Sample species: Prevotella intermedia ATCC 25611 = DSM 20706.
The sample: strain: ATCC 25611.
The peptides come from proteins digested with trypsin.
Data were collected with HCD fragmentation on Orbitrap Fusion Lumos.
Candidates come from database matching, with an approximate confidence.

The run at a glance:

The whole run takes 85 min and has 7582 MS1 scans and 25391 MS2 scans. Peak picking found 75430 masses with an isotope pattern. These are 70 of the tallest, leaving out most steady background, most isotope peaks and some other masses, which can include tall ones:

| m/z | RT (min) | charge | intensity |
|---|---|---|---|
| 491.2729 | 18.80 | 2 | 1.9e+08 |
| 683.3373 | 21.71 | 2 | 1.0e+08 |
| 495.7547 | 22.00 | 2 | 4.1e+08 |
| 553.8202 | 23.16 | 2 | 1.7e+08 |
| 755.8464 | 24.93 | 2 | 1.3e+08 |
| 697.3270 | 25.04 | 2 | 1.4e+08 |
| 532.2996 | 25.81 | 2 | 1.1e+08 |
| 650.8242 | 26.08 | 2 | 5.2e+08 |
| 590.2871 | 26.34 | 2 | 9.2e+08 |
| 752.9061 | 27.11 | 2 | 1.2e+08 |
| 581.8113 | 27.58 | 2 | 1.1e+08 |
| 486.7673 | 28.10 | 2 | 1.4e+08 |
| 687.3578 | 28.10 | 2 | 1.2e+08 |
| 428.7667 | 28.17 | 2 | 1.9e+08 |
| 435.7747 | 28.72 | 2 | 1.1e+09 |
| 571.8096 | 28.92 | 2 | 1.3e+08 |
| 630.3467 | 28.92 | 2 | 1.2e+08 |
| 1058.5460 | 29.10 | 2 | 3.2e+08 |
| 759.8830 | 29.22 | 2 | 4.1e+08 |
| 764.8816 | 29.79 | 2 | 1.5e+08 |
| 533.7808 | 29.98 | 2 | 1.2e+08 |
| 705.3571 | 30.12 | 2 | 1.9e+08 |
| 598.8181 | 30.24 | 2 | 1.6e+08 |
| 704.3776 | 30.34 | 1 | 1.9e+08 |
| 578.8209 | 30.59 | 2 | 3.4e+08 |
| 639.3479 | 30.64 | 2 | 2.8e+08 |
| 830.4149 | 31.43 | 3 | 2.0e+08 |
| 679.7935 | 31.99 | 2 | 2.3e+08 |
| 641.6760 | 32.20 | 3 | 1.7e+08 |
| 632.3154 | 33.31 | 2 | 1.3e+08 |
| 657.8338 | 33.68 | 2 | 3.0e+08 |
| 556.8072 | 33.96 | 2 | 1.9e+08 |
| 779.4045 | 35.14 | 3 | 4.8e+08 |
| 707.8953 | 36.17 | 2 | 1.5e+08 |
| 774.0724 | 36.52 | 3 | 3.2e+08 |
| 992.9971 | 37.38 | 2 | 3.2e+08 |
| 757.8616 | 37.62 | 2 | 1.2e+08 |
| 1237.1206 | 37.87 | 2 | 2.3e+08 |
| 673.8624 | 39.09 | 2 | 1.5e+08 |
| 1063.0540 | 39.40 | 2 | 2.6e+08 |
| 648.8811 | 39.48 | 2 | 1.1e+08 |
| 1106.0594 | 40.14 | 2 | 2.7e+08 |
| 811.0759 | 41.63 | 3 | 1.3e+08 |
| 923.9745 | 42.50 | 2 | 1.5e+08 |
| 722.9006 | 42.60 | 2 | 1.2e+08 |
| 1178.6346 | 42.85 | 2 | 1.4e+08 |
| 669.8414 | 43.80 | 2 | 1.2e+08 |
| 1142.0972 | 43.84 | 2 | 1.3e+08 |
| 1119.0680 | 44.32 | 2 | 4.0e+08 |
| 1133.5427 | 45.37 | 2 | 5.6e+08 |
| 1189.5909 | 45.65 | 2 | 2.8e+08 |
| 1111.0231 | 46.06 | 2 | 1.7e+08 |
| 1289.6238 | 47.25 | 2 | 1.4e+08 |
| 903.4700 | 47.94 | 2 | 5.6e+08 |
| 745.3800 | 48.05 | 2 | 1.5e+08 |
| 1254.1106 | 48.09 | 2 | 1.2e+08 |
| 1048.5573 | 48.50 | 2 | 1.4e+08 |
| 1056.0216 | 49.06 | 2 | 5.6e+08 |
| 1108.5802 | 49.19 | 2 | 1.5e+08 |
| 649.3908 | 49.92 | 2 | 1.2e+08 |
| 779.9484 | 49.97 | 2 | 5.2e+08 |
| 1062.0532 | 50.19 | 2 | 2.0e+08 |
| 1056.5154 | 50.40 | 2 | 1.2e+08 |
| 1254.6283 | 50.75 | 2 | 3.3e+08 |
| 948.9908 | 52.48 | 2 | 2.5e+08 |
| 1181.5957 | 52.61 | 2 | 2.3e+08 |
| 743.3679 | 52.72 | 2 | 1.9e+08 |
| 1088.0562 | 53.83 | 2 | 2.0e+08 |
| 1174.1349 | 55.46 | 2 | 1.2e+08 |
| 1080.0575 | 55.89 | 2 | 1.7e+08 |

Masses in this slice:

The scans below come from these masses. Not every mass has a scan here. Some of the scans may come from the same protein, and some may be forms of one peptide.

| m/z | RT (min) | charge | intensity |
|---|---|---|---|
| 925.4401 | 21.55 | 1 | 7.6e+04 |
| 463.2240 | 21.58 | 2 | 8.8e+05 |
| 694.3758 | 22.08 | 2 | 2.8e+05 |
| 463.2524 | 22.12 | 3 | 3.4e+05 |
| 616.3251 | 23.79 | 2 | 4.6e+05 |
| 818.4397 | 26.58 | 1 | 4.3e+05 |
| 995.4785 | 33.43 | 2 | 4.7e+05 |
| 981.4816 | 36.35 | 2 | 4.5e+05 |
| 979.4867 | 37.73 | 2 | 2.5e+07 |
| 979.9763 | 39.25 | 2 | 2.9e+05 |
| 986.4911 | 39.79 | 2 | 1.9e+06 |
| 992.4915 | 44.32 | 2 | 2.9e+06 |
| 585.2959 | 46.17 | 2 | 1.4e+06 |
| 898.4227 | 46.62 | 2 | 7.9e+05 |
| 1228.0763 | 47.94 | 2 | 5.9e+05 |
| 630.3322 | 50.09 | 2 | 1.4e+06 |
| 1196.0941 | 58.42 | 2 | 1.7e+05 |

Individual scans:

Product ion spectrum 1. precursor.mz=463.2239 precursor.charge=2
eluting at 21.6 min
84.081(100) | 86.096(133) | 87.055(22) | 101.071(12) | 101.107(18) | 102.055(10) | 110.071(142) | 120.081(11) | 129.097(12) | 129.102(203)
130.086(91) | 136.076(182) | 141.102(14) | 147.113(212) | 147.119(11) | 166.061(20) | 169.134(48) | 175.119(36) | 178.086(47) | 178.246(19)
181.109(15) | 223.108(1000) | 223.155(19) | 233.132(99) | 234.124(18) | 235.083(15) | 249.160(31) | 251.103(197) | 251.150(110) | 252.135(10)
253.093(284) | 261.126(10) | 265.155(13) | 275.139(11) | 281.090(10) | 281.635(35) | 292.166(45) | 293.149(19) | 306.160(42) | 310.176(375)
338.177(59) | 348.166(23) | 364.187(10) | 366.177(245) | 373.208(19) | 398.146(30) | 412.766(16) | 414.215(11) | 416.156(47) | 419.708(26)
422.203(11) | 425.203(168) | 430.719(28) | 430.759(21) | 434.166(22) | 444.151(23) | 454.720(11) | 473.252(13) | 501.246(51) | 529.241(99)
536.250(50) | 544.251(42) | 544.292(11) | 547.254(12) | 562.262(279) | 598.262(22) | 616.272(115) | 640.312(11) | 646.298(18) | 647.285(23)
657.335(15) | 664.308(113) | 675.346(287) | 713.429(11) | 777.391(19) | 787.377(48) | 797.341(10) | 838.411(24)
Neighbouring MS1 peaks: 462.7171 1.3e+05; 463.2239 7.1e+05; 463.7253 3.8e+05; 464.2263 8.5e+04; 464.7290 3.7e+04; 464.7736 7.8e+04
Proposed peptide: SYLHDYK (prob. 99%)
Protein: ATP-dependent RNA helicase (CTI18_00110, A0A2G8I8J8)
Explained peaks:
  84.081 immonium K-NH3
  86.096 immonium L/I
  101.107 immonium K
  110.071 immonium H
  129.102 y1-H2O
  130.086 y1-NH3
  136.076 immonium Y
  147.113 y1
  223.108 a2
  223.155 int. LH-CO
  251.103 b2
  251.150 int. LH
  253.093 int. HD
  281.635 y4++
  292.166 y2-H2O
  293.149 y2-NH3
  310.176 y2
  338.177 y5++
  364.187 b3
  366.177 int. LHD
  414.215 int. YLH
  416.156 int. HDY
  419.708 y6++
  425.203 y3
  473.252 a4
  501.246 b4
  529.241 int. YLHD
  544.251 y4-H2O
  562.262 y4
  598.262 b5-H2O
  616.272 b5
  657.335 y5-H2O
  675.346 y5
  838.411 y6

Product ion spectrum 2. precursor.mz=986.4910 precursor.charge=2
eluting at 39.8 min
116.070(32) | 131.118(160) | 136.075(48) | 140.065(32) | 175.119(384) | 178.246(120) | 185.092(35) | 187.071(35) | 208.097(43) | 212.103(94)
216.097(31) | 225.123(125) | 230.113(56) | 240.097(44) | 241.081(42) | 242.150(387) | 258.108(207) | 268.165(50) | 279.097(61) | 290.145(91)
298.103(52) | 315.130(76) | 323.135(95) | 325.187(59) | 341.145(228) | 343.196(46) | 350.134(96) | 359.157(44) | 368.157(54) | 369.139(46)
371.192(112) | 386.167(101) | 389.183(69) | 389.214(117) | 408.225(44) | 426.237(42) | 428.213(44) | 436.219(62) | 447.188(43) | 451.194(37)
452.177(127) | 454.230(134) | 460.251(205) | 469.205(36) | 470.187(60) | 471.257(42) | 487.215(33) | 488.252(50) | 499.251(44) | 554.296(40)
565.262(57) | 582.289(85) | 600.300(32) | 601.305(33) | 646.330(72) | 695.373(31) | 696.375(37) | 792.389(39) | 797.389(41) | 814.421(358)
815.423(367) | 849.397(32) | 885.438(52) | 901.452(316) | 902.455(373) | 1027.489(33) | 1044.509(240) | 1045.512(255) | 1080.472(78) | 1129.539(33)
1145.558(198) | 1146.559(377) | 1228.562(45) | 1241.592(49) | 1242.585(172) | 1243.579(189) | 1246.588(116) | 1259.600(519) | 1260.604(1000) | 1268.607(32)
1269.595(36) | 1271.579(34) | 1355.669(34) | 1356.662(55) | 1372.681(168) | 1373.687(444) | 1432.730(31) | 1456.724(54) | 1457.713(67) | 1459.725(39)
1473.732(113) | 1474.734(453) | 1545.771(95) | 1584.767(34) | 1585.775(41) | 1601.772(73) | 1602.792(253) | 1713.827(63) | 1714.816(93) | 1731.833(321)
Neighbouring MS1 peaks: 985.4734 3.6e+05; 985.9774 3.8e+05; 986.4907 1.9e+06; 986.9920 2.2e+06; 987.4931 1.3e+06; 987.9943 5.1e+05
Proposed peptide: IQEGATINTE[Methyl]SPAWAVDR (prob. 90%)
Protein: DUF4254 domain-containing protein (CTI18_03065, A0A0S3UKA2)
Explained peaks:
  175.119 y1
  212.103 int. GAT-H2O
  225.123 b2-NH3
  230.113 int. GAT
  240.097 int. EGA-H2O
  242.150 b2
  258.108 int. EGA
  290.145 y2
  315.130 int. QEG
  341.145 int. NTE[Methyl]-H2O
  343.196 a3
  359.157 int. NTE[Methyl]
  371.192 b3
  386.167 int. QEGA
  389.214 y3
  428.213 b4
  460.251 y4
  471.257 a5
  499.251 b5
  582.289 b6-H2O
  600.300 b6
  646.330 y5
  695.373 b7-H2O
  792.389 y15-H2O++
  797.389 y7-NH3
  814.421 y7
  815.423 y7 isotope
  901.452 y8
  1027.489 y9-NH3
  1044.509 y9
  1045.512 y9 isotope
  1145.558 y10
  1241.592 y11-H2O
  1242.585 y11-NH3
  1243.579 y11-NH3 isotope
  1259.600 y11
  1355.669 y12-NH3
  1356.662 y12-NH3 isotope
  1372.681 y12
  1473.732 y13
  1584.767 y15-NH3
  1585.775 y15-NH3 isotope

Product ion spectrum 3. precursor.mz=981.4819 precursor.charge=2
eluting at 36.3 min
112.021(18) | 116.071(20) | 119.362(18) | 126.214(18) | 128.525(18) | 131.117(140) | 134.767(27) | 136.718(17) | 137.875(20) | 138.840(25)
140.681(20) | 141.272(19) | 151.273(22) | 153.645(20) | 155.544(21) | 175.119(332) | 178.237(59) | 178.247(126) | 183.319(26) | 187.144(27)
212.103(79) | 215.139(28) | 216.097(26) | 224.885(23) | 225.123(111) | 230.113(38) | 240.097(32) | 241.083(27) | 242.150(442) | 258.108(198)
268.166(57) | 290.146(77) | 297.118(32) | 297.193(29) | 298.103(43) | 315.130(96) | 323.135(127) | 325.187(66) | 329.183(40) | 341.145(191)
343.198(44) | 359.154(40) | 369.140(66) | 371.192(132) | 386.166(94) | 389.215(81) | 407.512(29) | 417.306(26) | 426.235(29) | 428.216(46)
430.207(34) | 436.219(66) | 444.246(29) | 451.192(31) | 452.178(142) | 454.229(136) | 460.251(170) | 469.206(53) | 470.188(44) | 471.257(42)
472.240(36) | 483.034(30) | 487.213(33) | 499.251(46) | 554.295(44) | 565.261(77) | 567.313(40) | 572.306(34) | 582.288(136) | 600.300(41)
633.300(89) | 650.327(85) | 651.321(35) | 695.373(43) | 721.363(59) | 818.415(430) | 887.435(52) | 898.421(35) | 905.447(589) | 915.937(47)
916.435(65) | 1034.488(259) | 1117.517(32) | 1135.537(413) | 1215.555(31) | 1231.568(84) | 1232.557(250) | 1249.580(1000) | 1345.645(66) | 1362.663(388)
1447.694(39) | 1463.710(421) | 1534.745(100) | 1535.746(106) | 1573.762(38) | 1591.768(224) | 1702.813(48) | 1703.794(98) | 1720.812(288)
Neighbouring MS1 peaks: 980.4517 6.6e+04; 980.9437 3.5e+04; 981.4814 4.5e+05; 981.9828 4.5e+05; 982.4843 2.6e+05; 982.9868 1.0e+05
Compared with scan 2, this peptide measures about 10.02 Da lighter. Shared peaks include that scan's b3, b4, b5, b6, y1, y2, y3 and y4. Moved by the same mass: scan 2's y9 to 1034.488, y10 to 1135.537, y11 to 1249.580, y12 to 1362.663, y13 to 1463.710.
Proposed peptide: IQEGATINTESPAW[Trp->Kynurenin]AVDR (prob. 90%)
Protein: DUF4254 domain-containing protein (CTI18_03065, A0A0S3UKA2)
Explained peaks:
  175.119 y1
  187.144 int. TI-CO
  212.103 int. GAT-H2O
  215.139 int. TI
  216.097 int. NT
  225.123 b2-NH3
  230.113 int. GAT
  240.097 int. QE-H2O
  242.150 b2
  258.108 int. QE
  290.146 y2
  297.118 int. QEG-H2O
  315.130 int. QEG
  329.183 int. TIN
  343.198 a3
  359.154 int. EGAT
  371.192 b3
  386.166 int. QEGA
  389.215 y3
  428.216 b4
  430.207 int. PAW[Trp->Kynurenin]A
  460.251 y4
  471.257 a5
  499.251 b5
  572.306 a6
  582.288 b6-H2O
  600.300 b6
  633.300 y5-NH3
  650.327 y5
  695.373 b7-H2O
  721.363 y6
  818.415 y7
  887.435 y8-H2O
  905.447 y8
  915.937 y17-H2O++
  916.435 y17-H2O++ isotope
  1034.488 y9
  1117.517 y10-H2O
  1135.537 y10
  1231.568 y11-H2O
  1232.557 y11-NH3
  1249.580 y11
  1345.645 y12-NH3
  1362.663 y12
  1463.710 y13
  1534.745 y14
  1535.746 y14 isotope
  1591.768 y15
  1702.813 y16-H2O
  1703.794 y16-NH3
  1720.812 y16

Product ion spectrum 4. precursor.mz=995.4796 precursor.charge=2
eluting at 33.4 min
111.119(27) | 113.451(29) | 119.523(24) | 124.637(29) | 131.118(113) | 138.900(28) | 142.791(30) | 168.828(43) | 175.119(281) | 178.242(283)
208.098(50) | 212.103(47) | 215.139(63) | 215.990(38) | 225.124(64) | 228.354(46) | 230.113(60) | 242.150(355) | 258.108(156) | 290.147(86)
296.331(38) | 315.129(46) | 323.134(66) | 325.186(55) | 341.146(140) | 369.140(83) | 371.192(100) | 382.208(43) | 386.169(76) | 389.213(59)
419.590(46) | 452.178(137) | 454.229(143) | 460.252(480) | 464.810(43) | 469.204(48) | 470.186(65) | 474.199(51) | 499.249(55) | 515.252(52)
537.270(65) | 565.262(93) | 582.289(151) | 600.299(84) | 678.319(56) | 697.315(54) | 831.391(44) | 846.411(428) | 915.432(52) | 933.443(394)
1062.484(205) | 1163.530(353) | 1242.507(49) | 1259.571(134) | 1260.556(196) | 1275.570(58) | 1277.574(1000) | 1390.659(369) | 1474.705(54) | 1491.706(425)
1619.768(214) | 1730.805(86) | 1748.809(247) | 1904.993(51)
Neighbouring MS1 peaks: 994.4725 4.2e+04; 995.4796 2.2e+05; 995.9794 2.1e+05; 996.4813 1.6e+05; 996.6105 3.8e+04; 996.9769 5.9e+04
Relative to scan 2, this peptide measures about 17.98 Da heavier. Shared peaks include scan 2's b2, b3, b5, b6, y1, y2, y3 and y4. Shifted by that mass: that scan's y9 to 1062.484, y10 to 1163.530, y11 to 1277.574, y12 to 1390.659, y13 to 1491.706.
Proposed peptide: IQEGATINTESPAW[Dioxidation]AVDR (prob. 90%)
Protein: DUF4254 domain-containing protein (CTI18_03065, A0A0S3UKA2)
Explained peaks:
  175.119 y1
  212.103 int. GAT-H2O
  215.139 int. TI
  225.124 b2-NH3
  230.113 int. GAT
  242.150 b2
  258.108 int. QE
  290.147 y2
  315.129 int. QEG
  371.192 b3
  386.169 int. QEGA
  389.213 y3
  460.252 y4
  474.199 int. SPAW[Dioxidation]
  499.249 b5
  582.289 b6-H2O
  600.299 b6
  678.319 y5
  846.411 y7
  915.432 y8-H2O
  933.443 y8
  1062.484 y9
  1163.530 y10
  1259.571 y11-H2O
  1260.556 y11-NH3
  1277.574 y11
  1390.659 y12
  1491.706 y13
  1619.768 y15
  1730.805 y16-H2O
  1748.809 y16

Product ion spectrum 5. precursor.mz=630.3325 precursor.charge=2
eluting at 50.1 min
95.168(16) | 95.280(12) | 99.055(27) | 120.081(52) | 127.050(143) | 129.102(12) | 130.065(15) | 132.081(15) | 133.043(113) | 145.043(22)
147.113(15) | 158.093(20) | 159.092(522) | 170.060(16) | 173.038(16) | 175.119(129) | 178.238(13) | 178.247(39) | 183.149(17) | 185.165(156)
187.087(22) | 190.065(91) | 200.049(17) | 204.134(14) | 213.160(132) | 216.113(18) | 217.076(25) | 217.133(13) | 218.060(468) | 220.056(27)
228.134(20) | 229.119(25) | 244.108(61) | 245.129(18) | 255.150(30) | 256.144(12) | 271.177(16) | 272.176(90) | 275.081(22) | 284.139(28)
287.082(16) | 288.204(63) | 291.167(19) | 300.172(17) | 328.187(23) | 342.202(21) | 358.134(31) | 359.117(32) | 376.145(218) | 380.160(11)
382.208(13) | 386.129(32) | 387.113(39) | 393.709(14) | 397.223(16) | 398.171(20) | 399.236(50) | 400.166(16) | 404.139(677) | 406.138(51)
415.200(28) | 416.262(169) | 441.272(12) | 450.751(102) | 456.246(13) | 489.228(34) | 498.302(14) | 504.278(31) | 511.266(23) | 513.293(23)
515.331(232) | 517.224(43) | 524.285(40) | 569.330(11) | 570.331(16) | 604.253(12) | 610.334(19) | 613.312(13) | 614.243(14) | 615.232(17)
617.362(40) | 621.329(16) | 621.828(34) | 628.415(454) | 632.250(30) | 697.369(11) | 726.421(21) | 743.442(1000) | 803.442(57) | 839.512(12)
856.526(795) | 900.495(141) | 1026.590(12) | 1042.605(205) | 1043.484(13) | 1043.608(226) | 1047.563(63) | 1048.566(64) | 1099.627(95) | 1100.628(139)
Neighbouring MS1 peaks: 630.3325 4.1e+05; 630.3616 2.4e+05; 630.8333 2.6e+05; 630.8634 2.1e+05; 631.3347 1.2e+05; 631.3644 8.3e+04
Proposed peptide: C[Carbamidomethyl]GWIDLVQLR (prob. 99%)
Protein: Adenylosuccinate synthetase (purA, A0A246ETP6)
Explained peaks:
  133.043 a1
  158.093 y1-NH3
  159.092 immonium W
  175.119 y1
  185.165 int. LV-CO
  190.065 a2
  200.049 b2-H2O
  213.160 int. LV
  216.113 int. GW-CO
  218.060 b2
  228.134 int. VQ
  229.119 int. ID
  244.108 int. GW
  271.177 y2-NH3
  272.176 int. WI-CO
  288.204 y2
  300.172 int. WI
  328.187 int. DLV
  342.202 int. IDL
  376.145 a3
  386.129 b3-H2O
  399.236 y3-NH3
  404.139 b3
  415.200 int. WID
  416.262 y3
  441.272 int. IDLV
  456.246 int. DLVQ
  489.228 a4
  498.302 y4-NH3
  513.293 y8-NH3++
  515.331 y4
  517.224 b4
  604.253 a5
  614.243 b5-H2O
  621.329 p-H2O++
  628.415 y5
  632.250 b5
  726.421 y6-NH3
  743.442 y6
  856.526 y7
  1042.605 y8
  1043.608 y8 isotope
  1099.627 y9

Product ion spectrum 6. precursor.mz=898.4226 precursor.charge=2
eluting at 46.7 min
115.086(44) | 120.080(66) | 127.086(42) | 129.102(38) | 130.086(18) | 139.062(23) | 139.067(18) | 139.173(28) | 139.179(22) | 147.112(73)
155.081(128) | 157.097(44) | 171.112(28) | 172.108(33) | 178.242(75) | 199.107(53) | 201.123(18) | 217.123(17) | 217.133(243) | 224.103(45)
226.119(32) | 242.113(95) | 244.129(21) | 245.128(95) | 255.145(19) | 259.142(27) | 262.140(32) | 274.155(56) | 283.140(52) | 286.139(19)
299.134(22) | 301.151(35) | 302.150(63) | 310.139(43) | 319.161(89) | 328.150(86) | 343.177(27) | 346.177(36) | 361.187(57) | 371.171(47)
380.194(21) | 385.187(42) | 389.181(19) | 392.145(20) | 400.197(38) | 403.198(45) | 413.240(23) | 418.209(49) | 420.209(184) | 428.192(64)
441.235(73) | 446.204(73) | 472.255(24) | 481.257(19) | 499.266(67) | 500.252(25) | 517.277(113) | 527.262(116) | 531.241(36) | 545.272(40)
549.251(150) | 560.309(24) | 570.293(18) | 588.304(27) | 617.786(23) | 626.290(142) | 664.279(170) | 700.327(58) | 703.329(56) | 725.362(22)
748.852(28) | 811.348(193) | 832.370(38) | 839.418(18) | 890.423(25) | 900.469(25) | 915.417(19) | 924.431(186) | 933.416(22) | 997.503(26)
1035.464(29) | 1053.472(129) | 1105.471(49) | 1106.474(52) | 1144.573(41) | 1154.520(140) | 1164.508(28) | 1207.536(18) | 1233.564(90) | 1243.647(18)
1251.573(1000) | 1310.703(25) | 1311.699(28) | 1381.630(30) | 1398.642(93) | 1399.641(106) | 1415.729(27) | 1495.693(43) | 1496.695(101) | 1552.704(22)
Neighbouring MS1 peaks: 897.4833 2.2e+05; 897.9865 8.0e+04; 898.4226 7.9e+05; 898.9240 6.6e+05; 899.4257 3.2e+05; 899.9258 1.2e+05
Proposed peptide: VGSGPFPTELFDETGDK (prob. 99%)
Protein: Adenylosuccinate synthetase (purA, A0A246ETP6)
Explained peaks:
  120.080 immonium F
  127.086 int. GP-CO
  129.102 a2
  130.086 y1-NH3
  147.112 y1
  155.081 int. GP
  157.097 b2
  171.112 int. PT-CO
  199.107 int. PT
  217.133 int. PF-CO
  224.103 int. SGP-H2O
  226.119 b3-H2O
  242.113 int. SGP
  244.129 b3
  245.128 int. PF
  262.140 y2
  283.140 b4-H2O
  299.134 int. GSGP
  301.151 b4
  302.150 int. GPF
  310.139 int. PTE-H2O
  319.161 y3
  328.150 int. PTE
  346.177 int. FPT
  380.194 b5-H2O
  389.181 int. SGPF
  392.145 int. FDE
  420.209 y4
  441.235 int. PTEL
  517.277 a6
  527.262 b6-H2O
  531.241 y5-H2O
  545.272 b6
  549.251 y5
  588.304 int. PTELF
  626.290 y11++
  664.279 y6
  703.329 int. PTELFD
  725.362 b8-H2O
  811.348 y7
  924.431 y8
  1035.464 y9-H2O
  1053.472 y9
  1154.520 y10
  1233.564 y11-H2O
  1251.573 y11
  1398.642 y12
  1399.641 y12 isotope
  1495.693 y13
  1552.704 y14

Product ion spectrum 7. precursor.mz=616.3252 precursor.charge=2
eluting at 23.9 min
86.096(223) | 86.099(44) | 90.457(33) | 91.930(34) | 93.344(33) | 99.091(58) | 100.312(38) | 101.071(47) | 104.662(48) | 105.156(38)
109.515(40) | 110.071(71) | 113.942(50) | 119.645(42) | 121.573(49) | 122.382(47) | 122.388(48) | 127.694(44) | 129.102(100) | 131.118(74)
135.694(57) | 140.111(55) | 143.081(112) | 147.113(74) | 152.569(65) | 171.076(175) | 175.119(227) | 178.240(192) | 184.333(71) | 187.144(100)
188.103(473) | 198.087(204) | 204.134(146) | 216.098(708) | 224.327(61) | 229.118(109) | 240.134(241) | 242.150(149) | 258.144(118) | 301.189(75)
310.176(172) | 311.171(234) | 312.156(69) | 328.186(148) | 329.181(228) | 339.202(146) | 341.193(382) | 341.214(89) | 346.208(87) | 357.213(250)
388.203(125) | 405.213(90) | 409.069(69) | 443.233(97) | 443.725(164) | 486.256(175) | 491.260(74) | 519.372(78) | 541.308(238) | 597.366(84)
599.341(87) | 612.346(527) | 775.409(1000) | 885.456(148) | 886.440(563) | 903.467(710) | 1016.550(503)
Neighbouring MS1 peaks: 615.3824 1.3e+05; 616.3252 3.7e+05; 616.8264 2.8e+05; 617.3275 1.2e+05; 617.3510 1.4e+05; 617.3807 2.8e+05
Proposed peptide: NTLQYASLHGK (prob. 99%)
Protein: 5'-Nucleotidase C-terminal domain-containing protein (CTM50_10540, A0A2D3NDB1)
Explained peaks:
  86.096 immonium L/I
  101.071 immonium Q
  110.071 immonium H
  129.102 y1-H2O
  147.113 y1
  188.103 a2
  198.087 b2-H2O
  204.134 y2
  216.098 b2
  242.150 int. LQ
  301.189 a3
  311.171 b3-H2O
  312.156 b3-NH3
  329.181 b3
  341.193 y3
  405.213 int. LQY
  443.233 y8-H2O++
  443.725 y8-NH3++
  541.308 y5
  612.346 y6
  775.409 y7
  885.456 y8-H2O
  886.440 y8-NH3
  903.467 y8
  1016.550 y9

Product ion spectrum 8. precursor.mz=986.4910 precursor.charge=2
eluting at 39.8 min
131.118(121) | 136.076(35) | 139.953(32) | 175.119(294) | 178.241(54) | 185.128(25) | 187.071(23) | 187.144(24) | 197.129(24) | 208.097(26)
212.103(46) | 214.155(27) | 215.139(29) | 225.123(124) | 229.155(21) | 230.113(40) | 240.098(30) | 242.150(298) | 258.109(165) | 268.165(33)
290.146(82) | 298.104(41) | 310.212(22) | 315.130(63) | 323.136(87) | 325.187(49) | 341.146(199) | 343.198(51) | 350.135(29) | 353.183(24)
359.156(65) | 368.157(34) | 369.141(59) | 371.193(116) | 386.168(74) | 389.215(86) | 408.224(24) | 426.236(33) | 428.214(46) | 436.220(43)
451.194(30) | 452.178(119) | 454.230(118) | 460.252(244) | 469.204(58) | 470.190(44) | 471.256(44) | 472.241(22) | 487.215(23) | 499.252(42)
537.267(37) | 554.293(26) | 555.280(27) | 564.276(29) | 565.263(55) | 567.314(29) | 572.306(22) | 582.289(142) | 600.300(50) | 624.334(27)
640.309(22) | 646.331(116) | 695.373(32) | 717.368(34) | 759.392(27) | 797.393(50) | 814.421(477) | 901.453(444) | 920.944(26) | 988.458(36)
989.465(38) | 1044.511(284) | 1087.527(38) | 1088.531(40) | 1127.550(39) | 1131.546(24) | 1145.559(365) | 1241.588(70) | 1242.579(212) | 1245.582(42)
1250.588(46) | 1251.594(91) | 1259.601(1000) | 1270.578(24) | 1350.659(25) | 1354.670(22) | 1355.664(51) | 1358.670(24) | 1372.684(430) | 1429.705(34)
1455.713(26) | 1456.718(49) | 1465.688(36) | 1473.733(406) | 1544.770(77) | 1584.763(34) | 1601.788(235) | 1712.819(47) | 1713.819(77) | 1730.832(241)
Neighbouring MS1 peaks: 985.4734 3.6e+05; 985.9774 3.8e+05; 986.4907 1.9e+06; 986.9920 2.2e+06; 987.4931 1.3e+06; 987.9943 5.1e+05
The same precursor as scan 2 and at about the same time. Shared peaks include that scan's y5, y7, y8, y9, y10, y11, y12 and y13.
Proposed peptide: IQEGATINTE[Methyl]SPAWAVDR (prob. 90%)
Protein: DUF4254 domain-containing protein (CTI18_03065, A0A0S3UKA2)
Explained peaks:
  175.119 y1
  187.071 int. EG
  187.144 int. TI-CO
  197.129 int. TI-H2O
  212.103 int. GAT-H2O
  214.155 a2
  215.139 int. TI
  225.123 b2-NH3
  230.113 int. GAT
  240.098 int. QE-H2O
  242.150 b2
  258.109 int. QE
  290.146 y2
  315.130 int. QEG
  341.146 int. NTE[Methyl]-H2O
  343.198 a3
  353.183 b3-H2O
  359.156 int. NTE[Methyl]
  371.193 b3
  386.168 int. QEGA
  389.215 y3
  428.214 b4
  460.252 y4
  471.256 a5
  472.241 int. INTE[Methyl]
  499.252 b5
  564.276 y10-H2O++
  572.306 a6
  582.289 b6-H2O
  600.300 b6
  640.309 int. PAWAVD
  646.331 y5
  695.373 b7-H2O
  717.368 y6
  797.393 y7-NH3
  814.421 y7
  901.453 y8
  920.944 y17-H2O++
  1044.511 y9
  1127.550 y10-H2O
  1145.559 y10
  1241.588 y11-H2O
  1242.579 y11-NH3
  1259.601 y11
  1354.670 y12-H2O
  1355.664 y12-NH3
  1372.684 y12
  1455.713 y13-H2O
  1456.718 y13-NH3
  1473.733 y13
  1544.770 y14
  1584.763 y15-NH3
  1601.788 y15
  1712.819 y16-H2O
  1713.819 y16-NH3
  1730.832 y16

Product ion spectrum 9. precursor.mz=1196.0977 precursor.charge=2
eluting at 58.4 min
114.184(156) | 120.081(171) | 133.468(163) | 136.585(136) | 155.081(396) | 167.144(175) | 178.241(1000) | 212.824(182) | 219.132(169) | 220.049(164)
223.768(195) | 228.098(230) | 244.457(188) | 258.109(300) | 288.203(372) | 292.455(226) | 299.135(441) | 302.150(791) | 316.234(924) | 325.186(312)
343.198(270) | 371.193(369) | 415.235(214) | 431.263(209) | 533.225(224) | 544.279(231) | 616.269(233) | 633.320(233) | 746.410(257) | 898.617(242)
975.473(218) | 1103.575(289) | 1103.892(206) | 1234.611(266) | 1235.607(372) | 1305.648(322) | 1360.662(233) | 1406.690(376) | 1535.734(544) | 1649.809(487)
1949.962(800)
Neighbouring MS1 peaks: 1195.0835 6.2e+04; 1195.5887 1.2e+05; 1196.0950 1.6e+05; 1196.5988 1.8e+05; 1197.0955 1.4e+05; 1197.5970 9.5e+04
Proposed peptide: unidentified

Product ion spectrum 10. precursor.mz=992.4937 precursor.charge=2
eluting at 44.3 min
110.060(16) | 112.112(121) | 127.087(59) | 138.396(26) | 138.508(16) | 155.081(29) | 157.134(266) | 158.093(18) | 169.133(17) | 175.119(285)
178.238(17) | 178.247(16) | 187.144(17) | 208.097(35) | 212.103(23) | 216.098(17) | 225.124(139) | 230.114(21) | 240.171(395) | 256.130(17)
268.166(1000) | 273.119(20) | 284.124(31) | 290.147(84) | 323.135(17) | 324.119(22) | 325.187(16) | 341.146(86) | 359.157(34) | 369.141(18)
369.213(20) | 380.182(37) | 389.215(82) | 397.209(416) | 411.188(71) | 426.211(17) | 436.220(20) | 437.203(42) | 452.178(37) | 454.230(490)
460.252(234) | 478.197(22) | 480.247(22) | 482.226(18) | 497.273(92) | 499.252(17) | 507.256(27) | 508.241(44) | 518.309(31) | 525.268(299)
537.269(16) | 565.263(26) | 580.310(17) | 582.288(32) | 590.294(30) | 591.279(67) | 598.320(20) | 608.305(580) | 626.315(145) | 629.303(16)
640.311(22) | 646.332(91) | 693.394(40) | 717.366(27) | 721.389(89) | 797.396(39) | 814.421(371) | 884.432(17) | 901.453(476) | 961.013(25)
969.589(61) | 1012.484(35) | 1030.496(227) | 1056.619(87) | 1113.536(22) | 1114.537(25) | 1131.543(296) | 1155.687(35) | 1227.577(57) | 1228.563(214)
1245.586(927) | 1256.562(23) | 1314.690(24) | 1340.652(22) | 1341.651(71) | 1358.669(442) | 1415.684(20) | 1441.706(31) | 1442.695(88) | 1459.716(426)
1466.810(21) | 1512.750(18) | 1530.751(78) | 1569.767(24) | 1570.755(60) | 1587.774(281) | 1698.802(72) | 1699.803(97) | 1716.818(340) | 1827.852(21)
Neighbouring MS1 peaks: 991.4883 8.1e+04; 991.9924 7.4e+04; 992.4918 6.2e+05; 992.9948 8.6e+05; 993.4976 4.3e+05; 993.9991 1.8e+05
Compared with scan 4, this peptide measures about 5.97 Da lighter. The peaks in common include scan 4's y1, y2, y3 and y4.
Proposed peptide: [Delta:H(2)C(2)]-IQEGATINTESPAWAVDR (prob. 85%)
Protein: DUF4254 domain-containing protein (CTI18_03065, A0A0S3UKA2)
Explained peaks:
  112.112 a1
  158.093 y1-NH3
  175.119 y1
  212.103 int. GAT-H2O
  216.098 int. NT
  230.114 int. GAT
  240.171 a2
  256.130 int. SPA
  268.166 b2
  273.119 y2-NH3
  290.147 y2
  359.157 int. EGAT
  369.213 a3
  380.182 b3-NH3
  389.215 y3
  397.209 b3
  426.211 int. PAWA
  436.220 b4-H2O
  437.203 b4-NH3
  454.230 b4
  460.252 y4
  497.273 a5
  507.256 b5-H2O
  508.241 b5-NH3
  525.268 b5
  598.320 a6
  608.305 b6-H2O
  626.315 b6
  629.303 y5-NH3
  640.311 int. PAWAVD
  646.332 y5
  717.366 y6
  721.389 b7-H2O
  797.396 y7-NH3
  814.421 y7
  884.432 y8-NH3
  901.453 y8
  1012.484 y9-H2O
  1030.496 y9
  1113.536 y10-H2O
  1114.537 y10-H2O isotope
  1131.543 y10
  1227.577 y11-H2O
  1228.563 y11-NH3
  1245.586 y11
  1340.652 y12-H2O
  1341.651 y12-NH3
  1358.669 y12
  1441.706 y13-H2O
  1442.695 y13-NH3
  1459.716 y13
  1512.750 y14-H2O
  1530.751 y14
  1569.767 y15-H2O
  1570.755 y15-NH3
  1587.774 y15
  1698.802 y16-H2O
  1699.803 y16-NH3
  1716.818 y16
  1827.852 y17-NH3

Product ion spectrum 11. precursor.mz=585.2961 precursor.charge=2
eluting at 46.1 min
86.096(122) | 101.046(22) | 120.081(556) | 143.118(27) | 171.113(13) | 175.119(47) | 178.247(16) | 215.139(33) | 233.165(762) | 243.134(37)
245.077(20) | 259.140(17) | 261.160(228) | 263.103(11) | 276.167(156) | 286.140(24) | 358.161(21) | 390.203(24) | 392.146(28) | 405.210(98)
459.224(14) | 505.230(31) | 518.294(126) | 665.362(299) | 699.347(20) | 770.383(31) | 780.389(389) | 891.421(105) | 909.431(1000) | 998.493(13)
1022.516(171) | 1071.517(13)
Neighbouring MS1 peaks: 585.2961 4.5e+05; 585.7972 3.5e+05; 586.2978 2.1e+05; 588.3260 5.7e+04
Proposed peptide: FLEDFLETR (prob. 99%)
Protein: Adenylosuccinate synthetase (purA, A0A246ETP6)
Explained peaks:
  86.096 immonium L/I
  120.081 immonium F
  175.119 y1
  215.139 int. LE-CO
  233.165 a2
  243.134 int. LE
  245.077 int. ED
  259.140 y2-NH3
  261.160 b2
  263.103 int. DF
  276.167 y2
  358.161 int. LED
  390.203 b3
  392.146 int. EDF
  405.210 y3
  505.230 b4
  518.294 y4
  665.362 y5
  780.389 y6
  891.421 y7-H2O
  909.431 y7
  1022.516 y8

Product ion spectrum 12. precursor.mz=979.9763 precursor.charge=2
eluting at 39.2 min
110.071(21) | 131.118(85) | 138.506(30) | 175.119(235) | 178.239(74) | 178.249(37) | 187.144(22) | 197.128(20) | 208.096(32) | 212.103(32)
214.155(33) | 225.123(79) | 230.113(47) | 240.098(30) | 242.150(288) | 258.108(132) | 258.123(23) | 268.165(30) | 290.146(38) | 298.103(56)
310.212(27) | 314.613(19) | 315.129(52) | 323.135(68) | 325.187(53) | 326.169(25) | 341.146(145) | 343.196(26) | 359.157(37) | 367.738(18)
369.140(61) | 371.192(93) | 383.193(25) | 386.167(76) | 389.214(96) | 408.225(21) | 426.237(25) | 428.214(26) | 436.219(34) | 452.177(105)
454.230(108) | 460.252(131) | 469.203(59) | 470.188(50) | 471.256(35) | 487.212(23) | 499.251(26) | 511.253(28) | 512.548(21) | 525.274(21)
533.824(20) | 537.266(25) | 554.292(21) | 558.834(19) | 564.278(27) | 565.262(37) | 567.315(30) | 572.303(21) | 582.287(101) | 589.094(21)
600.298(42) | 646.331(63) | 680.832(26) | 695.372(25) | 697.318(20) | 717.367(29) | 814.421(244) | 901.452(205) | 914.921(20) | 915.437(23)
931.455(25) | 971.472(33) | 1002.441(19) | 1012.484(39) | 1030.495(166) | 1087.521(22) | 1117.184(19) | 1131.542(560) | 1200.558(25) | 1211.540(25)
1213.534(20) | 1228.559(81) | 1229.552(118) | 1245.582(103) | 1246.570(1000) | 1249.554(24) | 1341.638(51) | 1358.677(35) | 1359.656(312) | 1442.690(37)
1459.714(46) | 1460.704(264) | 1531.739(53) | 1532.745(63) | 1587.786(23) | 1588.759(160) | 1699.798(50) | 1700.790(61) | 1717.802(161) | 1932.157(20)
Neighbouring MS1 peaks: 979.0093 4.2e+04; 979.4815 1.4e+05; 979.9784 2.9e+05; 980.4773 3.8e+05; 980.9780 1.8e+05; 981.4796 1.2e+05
Against scan 3, the neutral mass is about 3.01 Da lighter. Recurring here: that scan's b3, b4, b5, b6, y1, y2, y3 and y4. Shifted by that mass: that scan's y11 to 1246.570, y12 to 1359.656, y13 to 1460.704, y14 to 1531.739, y15 to 1588.759.
Proposed peptide: IQEGATIN[Deamidated]TESPAWAVDR (prob. 99%)
Protein: DUF4254 domain-containing protein (CTI18_03065, A0A0S3UKA2)
Explained peaks:
  175.119 y1
  212.103 int. GAT-H2O
  214.155 a2
  225.123 b2-NH3
  230.113 int. GAT
  240.098 int. QE-H2O
  242.150 b2
  258.108 int. QE
  258.123 int. AW
  290.146 y2
  315.129 int. QEG
  343.196 a3
  359.157 int. EGAT
  371.192 b3
  386.167 int. QEGA
  389.214 y3
  428.214 b4
  460.252 y4
  471.256 a5
  499.251 b5
  572.303 a6
  582.287 b6-H2O
  600.298 b6
  646.331 y5
  695.372 b7-H2O
  717.367 y6
  814.421 y7
  901.452 y8
  914.921 y17-NH3++
  1012.484 y9-H2O
  1030.495 y9
  1131.542 y10
  1228.559 y11-H2O
  1229.552 y11-NH3
  1246.570 y11
  1341.638 y12-H2O
  1359.656 y12
  1442.690 y13-H2O
  1460.704 y13
  1531.739 y14
  1532.745 y14 isotope
  1588.759 y15
  1699.798 y16-H2O
  1700.790 y16-NH3
  1717.802 y16

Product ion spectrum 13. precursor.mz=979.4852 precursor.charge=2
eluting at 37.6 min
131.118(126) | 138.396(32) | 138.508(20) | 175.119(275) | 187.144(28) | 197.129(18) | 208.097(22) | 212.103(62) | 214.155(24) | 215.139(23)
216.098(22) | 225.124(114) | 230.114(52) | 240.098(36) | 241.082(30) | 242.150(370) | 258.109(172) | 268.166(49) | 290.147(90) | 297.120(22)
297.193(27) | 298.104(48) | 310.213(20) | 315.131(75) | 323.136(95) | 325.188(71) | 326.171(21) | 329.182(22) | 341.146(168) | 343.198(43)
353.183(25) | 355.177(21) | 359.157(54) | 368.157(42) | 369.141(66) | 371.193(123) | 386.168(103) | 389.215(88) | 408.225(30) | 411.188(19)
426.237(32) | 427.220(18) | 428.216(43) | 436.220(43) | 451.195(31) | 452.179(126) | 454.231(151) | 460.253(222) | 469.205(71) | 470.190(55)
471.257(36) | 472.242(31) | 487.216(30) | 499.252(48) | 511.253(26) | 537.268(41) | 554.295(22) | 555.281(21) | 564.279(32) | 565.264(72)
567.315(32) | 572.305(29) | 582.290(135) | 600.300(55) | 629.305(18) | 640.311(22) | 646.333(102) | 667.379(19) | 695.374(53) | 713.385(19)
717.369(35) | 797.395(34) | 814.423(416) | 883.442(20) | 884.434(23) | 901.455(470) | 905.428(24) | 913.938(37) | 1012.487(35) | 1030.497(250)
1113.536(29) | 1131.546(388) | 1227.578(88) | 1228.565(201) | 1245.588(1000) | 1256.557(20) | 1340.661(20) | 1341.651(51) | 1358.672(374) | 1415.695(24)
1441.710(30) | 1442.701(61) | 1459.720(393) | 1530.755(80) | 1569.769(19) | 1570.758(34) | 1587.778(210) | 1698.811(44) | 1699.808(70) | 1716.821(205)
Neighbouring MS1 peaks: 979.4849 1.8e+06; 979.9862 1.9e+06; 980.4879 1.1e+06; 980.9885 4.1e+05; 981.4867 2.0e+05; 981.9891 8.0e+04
Compared with scan 12, this peptide measures about 0.98 Da lighter. Shared peaks include that scan's y3, y4, y5, y6, y7, y8, y9 and y10. Moved by the same mass: scan 12's y11 to 1245.588, y12 to 1358.672, y13 to 1459.720, y14 to 1530.755, y15 to 1587.778.
Proposed peptide: IQEGATINTESPAWAVDR (prob. 99%)
Protein: DUF4254 domain-containing protein (CTI18_03065, A0A0S3UKA2)
Explained peaks:
  175.119 y1
  187.144 int. TI-CO
  197.129 int. TI-H2O
  212.103 int. GAT-H2O
  214.155 a2
  215.139 int. TI
  216.098 int. NT
  225.124 b2-NH3
  230.114 int. GAT
  240.098 int. QE-H2O
  242.150 b2
  258.109 int. QE
  290.147 y2
  297.120 int. QEG-H2O
  315.131 int. QEG
  329.182 int. TIN
  343.198 a3
  353.183 b3-H2O
  355.177 int. PAW
  359.157 int. EGAT
  371.193 b3
  386.168 int. QEGA
  389.215 y3
  411.188 b4-NH3
  428.216 b4
  460.253 y4
  471.257 a5
  499.252 b5
  572.305 a6
  582.290 b6-H2O
  600.300 b6
  629.305 y5-NH3
  640.311 int. PAWAVD
  646.333 y5
  695.374 b7-H2O
  713.385 b7
  717.369 y6
  797.395 y7-NH3
  814.423 y7
  883.442 y8-H2O
  884.434 y8-NH3
  901.455 y8
  913.938 y17-H2O++
  1012.487 y9-H2O
  1030.497 y9
  1113.536 y10-H2O
  1131.546 y10
  1227.578 y11-H2O
  1228.565 y11-NH3
  1245.588 y11
  1340.661 y12-H2O
  1341.651 y12-NH3
  1358.672 y12
  1441.710 y13-H2O
  1442.701 y13-NH3
  1459.720 y13
  1530.755 y14
  1569.769 b15
  1570.758 y15-NH3
  1587.778 y15
  1698.811 y16-H2O
  1699.808 y16-NH3
  1716.821 y16

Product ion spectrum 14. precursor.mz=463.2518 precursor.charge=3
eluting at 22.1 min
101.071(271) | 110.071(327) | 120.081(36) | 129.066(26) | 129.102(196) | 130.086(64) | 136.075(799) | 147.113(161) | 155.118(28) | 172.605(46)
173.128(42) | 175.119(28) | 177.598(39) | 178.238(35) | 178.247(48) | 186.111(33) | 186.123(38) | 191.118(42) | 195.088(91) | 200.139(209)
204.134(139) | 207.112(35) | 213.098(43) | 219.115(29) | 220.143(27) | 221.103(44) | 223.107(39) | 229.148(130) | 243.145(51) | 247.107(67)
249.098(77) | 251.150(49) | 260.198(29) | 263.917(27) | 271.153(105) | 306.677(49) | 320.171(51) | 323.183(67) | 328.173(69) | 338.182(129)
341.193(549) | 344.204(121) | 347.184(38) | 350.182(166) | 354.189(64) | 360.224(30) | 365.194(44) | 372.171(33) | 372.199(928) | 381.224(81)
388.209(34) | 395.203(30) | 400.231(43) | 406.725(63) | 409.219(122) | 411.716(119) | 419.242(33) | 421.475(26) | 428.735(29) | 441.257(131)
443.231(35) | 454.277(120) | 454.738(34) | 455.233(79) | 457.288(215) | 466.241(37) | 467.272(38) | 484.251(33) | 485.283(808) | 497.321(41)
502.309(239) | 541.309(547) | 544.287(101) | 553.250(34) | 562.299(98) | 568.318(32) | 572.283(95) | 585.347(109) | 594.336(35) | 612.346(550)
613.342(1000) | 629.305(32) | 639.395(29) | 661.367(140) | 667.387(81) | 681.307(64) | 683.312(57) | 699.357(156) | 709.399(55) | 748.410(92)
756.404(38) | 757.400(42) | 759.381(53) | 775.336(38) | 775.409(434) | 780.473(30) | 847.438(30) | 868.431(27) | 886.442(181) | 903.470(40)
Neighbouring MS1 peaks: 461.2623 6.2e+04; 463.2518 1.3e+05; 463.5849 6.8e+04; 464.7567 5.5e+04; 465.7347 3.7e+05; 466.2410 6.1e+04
Compared with scan 7, this peptide measures about 156.10 Da heavier. The peaks in common include that scan's y1, y2, y3, y5, y6, y7 and y8. Moved by the same mass: scan 7's b2 to 372.199 (b3 here), b3 to 485.283 (b4 here).
Proposed peptide: RNTLQYASLHGK (prob. 99%)
Protein: 5'-Nucleotidase C-terminal domain-containing protein (CTM50_10540, A0A2D3NDB1)
Explained peaks:
  101.071 immonium Q
  110.071 immonium H
  129.102 y1-H2O
  130.086 y1-NH3
  136.075 immonium Y
  147.113 y1
  177.598 b3-H2O++
  186.123 y2-H2O
  195.088 int. HG
  204.134 y2
  243.145 b4++
  251.150 int. LH
  271.153 b2
  306.677 y6++
  320.171 int. SLH-H2O
  323.183 y3-H2O
  338.182 int. SLH
  341.193 y3
  344.204 a3
  354.189 b3-H2O
  372.199 b3
  388.209 y7++
  395.203 int. SLHG
  409.219 int. ASLH
  443.231 y8-H2O++
  454.277 y4
  457.288 a4
  467.272 b4-H2O
  485.283 b4
  541.309 y5
  585.347 a5
  594.336 y6-H2O
  612.346 y6
  613.342 b5
  757.400 y7-H2O
  759.381 b6-NH3
  775.409 y7
  847.438 b7
  886.442 y8-NH3
  903.470 y8

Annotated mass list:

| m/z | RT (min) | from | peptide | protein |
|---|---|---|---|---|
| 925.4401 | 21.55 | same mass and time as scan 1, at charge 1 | SYLHDYK | ATP-dependent RNA helicase (A0A2G8I8J8) |
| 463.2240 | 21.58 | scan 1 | SYLHDYK | ATP-dependent RNA helicase (A0A2G8I8J8) |
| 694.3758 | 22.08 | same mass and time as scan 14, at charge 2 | RNTLQYASLHGK | 5'-Nucleotidase C-terminal domain-containing protein (A0A2D3NDB1) |
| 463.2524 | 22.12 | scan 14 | RNTLQYASLHGK | 5'-Nucleotidase C-terminal domain-containing protein (A0A2D3NDB1) |
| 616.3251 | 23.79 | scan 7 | NTLQYASLHGK | 5'-Nucleotidase C-terminal domain-containing protein (A0A2D3NDB1) |
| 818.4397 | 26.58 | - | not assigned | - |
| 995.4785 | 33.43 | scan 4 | IQEGATINTESPAW[Dioxidation]AVDR | DUF4254 domain-containing protein (A0A0S3UKA2) |
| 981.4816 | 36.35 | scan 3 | IQEGATINTESPAW[Trp->Kynurenin]AVDR | DUF4254 domain-containing protein (A0A0S3UKA2) |
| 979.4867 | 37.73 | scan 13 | IQEGATINTESPAWAVDR | DUF4254 domain-containing protein (A0A0S3UKA2) |
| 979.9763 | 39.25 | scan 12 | IQEGATIN[Deamidated]TESPAWAVDR | DUF4254 domain-containing protein (A0A0S3UKA2) |
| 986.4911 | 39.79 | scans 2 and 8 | IQEGATINTE[Methyl]SPAWAVDR | DUF4254 domain-containing protein (A0A0S3UKA2) |
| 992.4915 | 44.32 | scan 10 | [Delta:H(2)C(2)]-IQEGATINTESPAWAVDR | DUF4254 domain-containing protein (A0A0S3UKA2) |
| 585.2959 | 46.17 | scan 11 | FLEDFLETR | purA |
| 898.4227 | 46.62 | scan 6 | VGSGPFPTELFDETGDK | purA |
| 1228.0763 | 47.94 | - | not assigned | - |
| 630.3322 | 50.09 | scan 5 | C[Carbamidomethyl]GWIDLVQLR | purA |
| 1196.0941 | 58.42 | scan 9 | not assigned | - |

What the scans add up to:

- Scans 5, 6 and 11: 3 peptides of Adenylosuccinate synthetase (purA, A0A246ETP6). These scans cover residues 275-291, 309-318 and 400-408 of its 425 residues.
- Scans 7 and 14: 2 peptides of 5'-Nucleotidase C-terminal domain-containing protein (CTM50_10540, A0A2D3NDB1). These scans cover residues 175-186 of its 269 residues.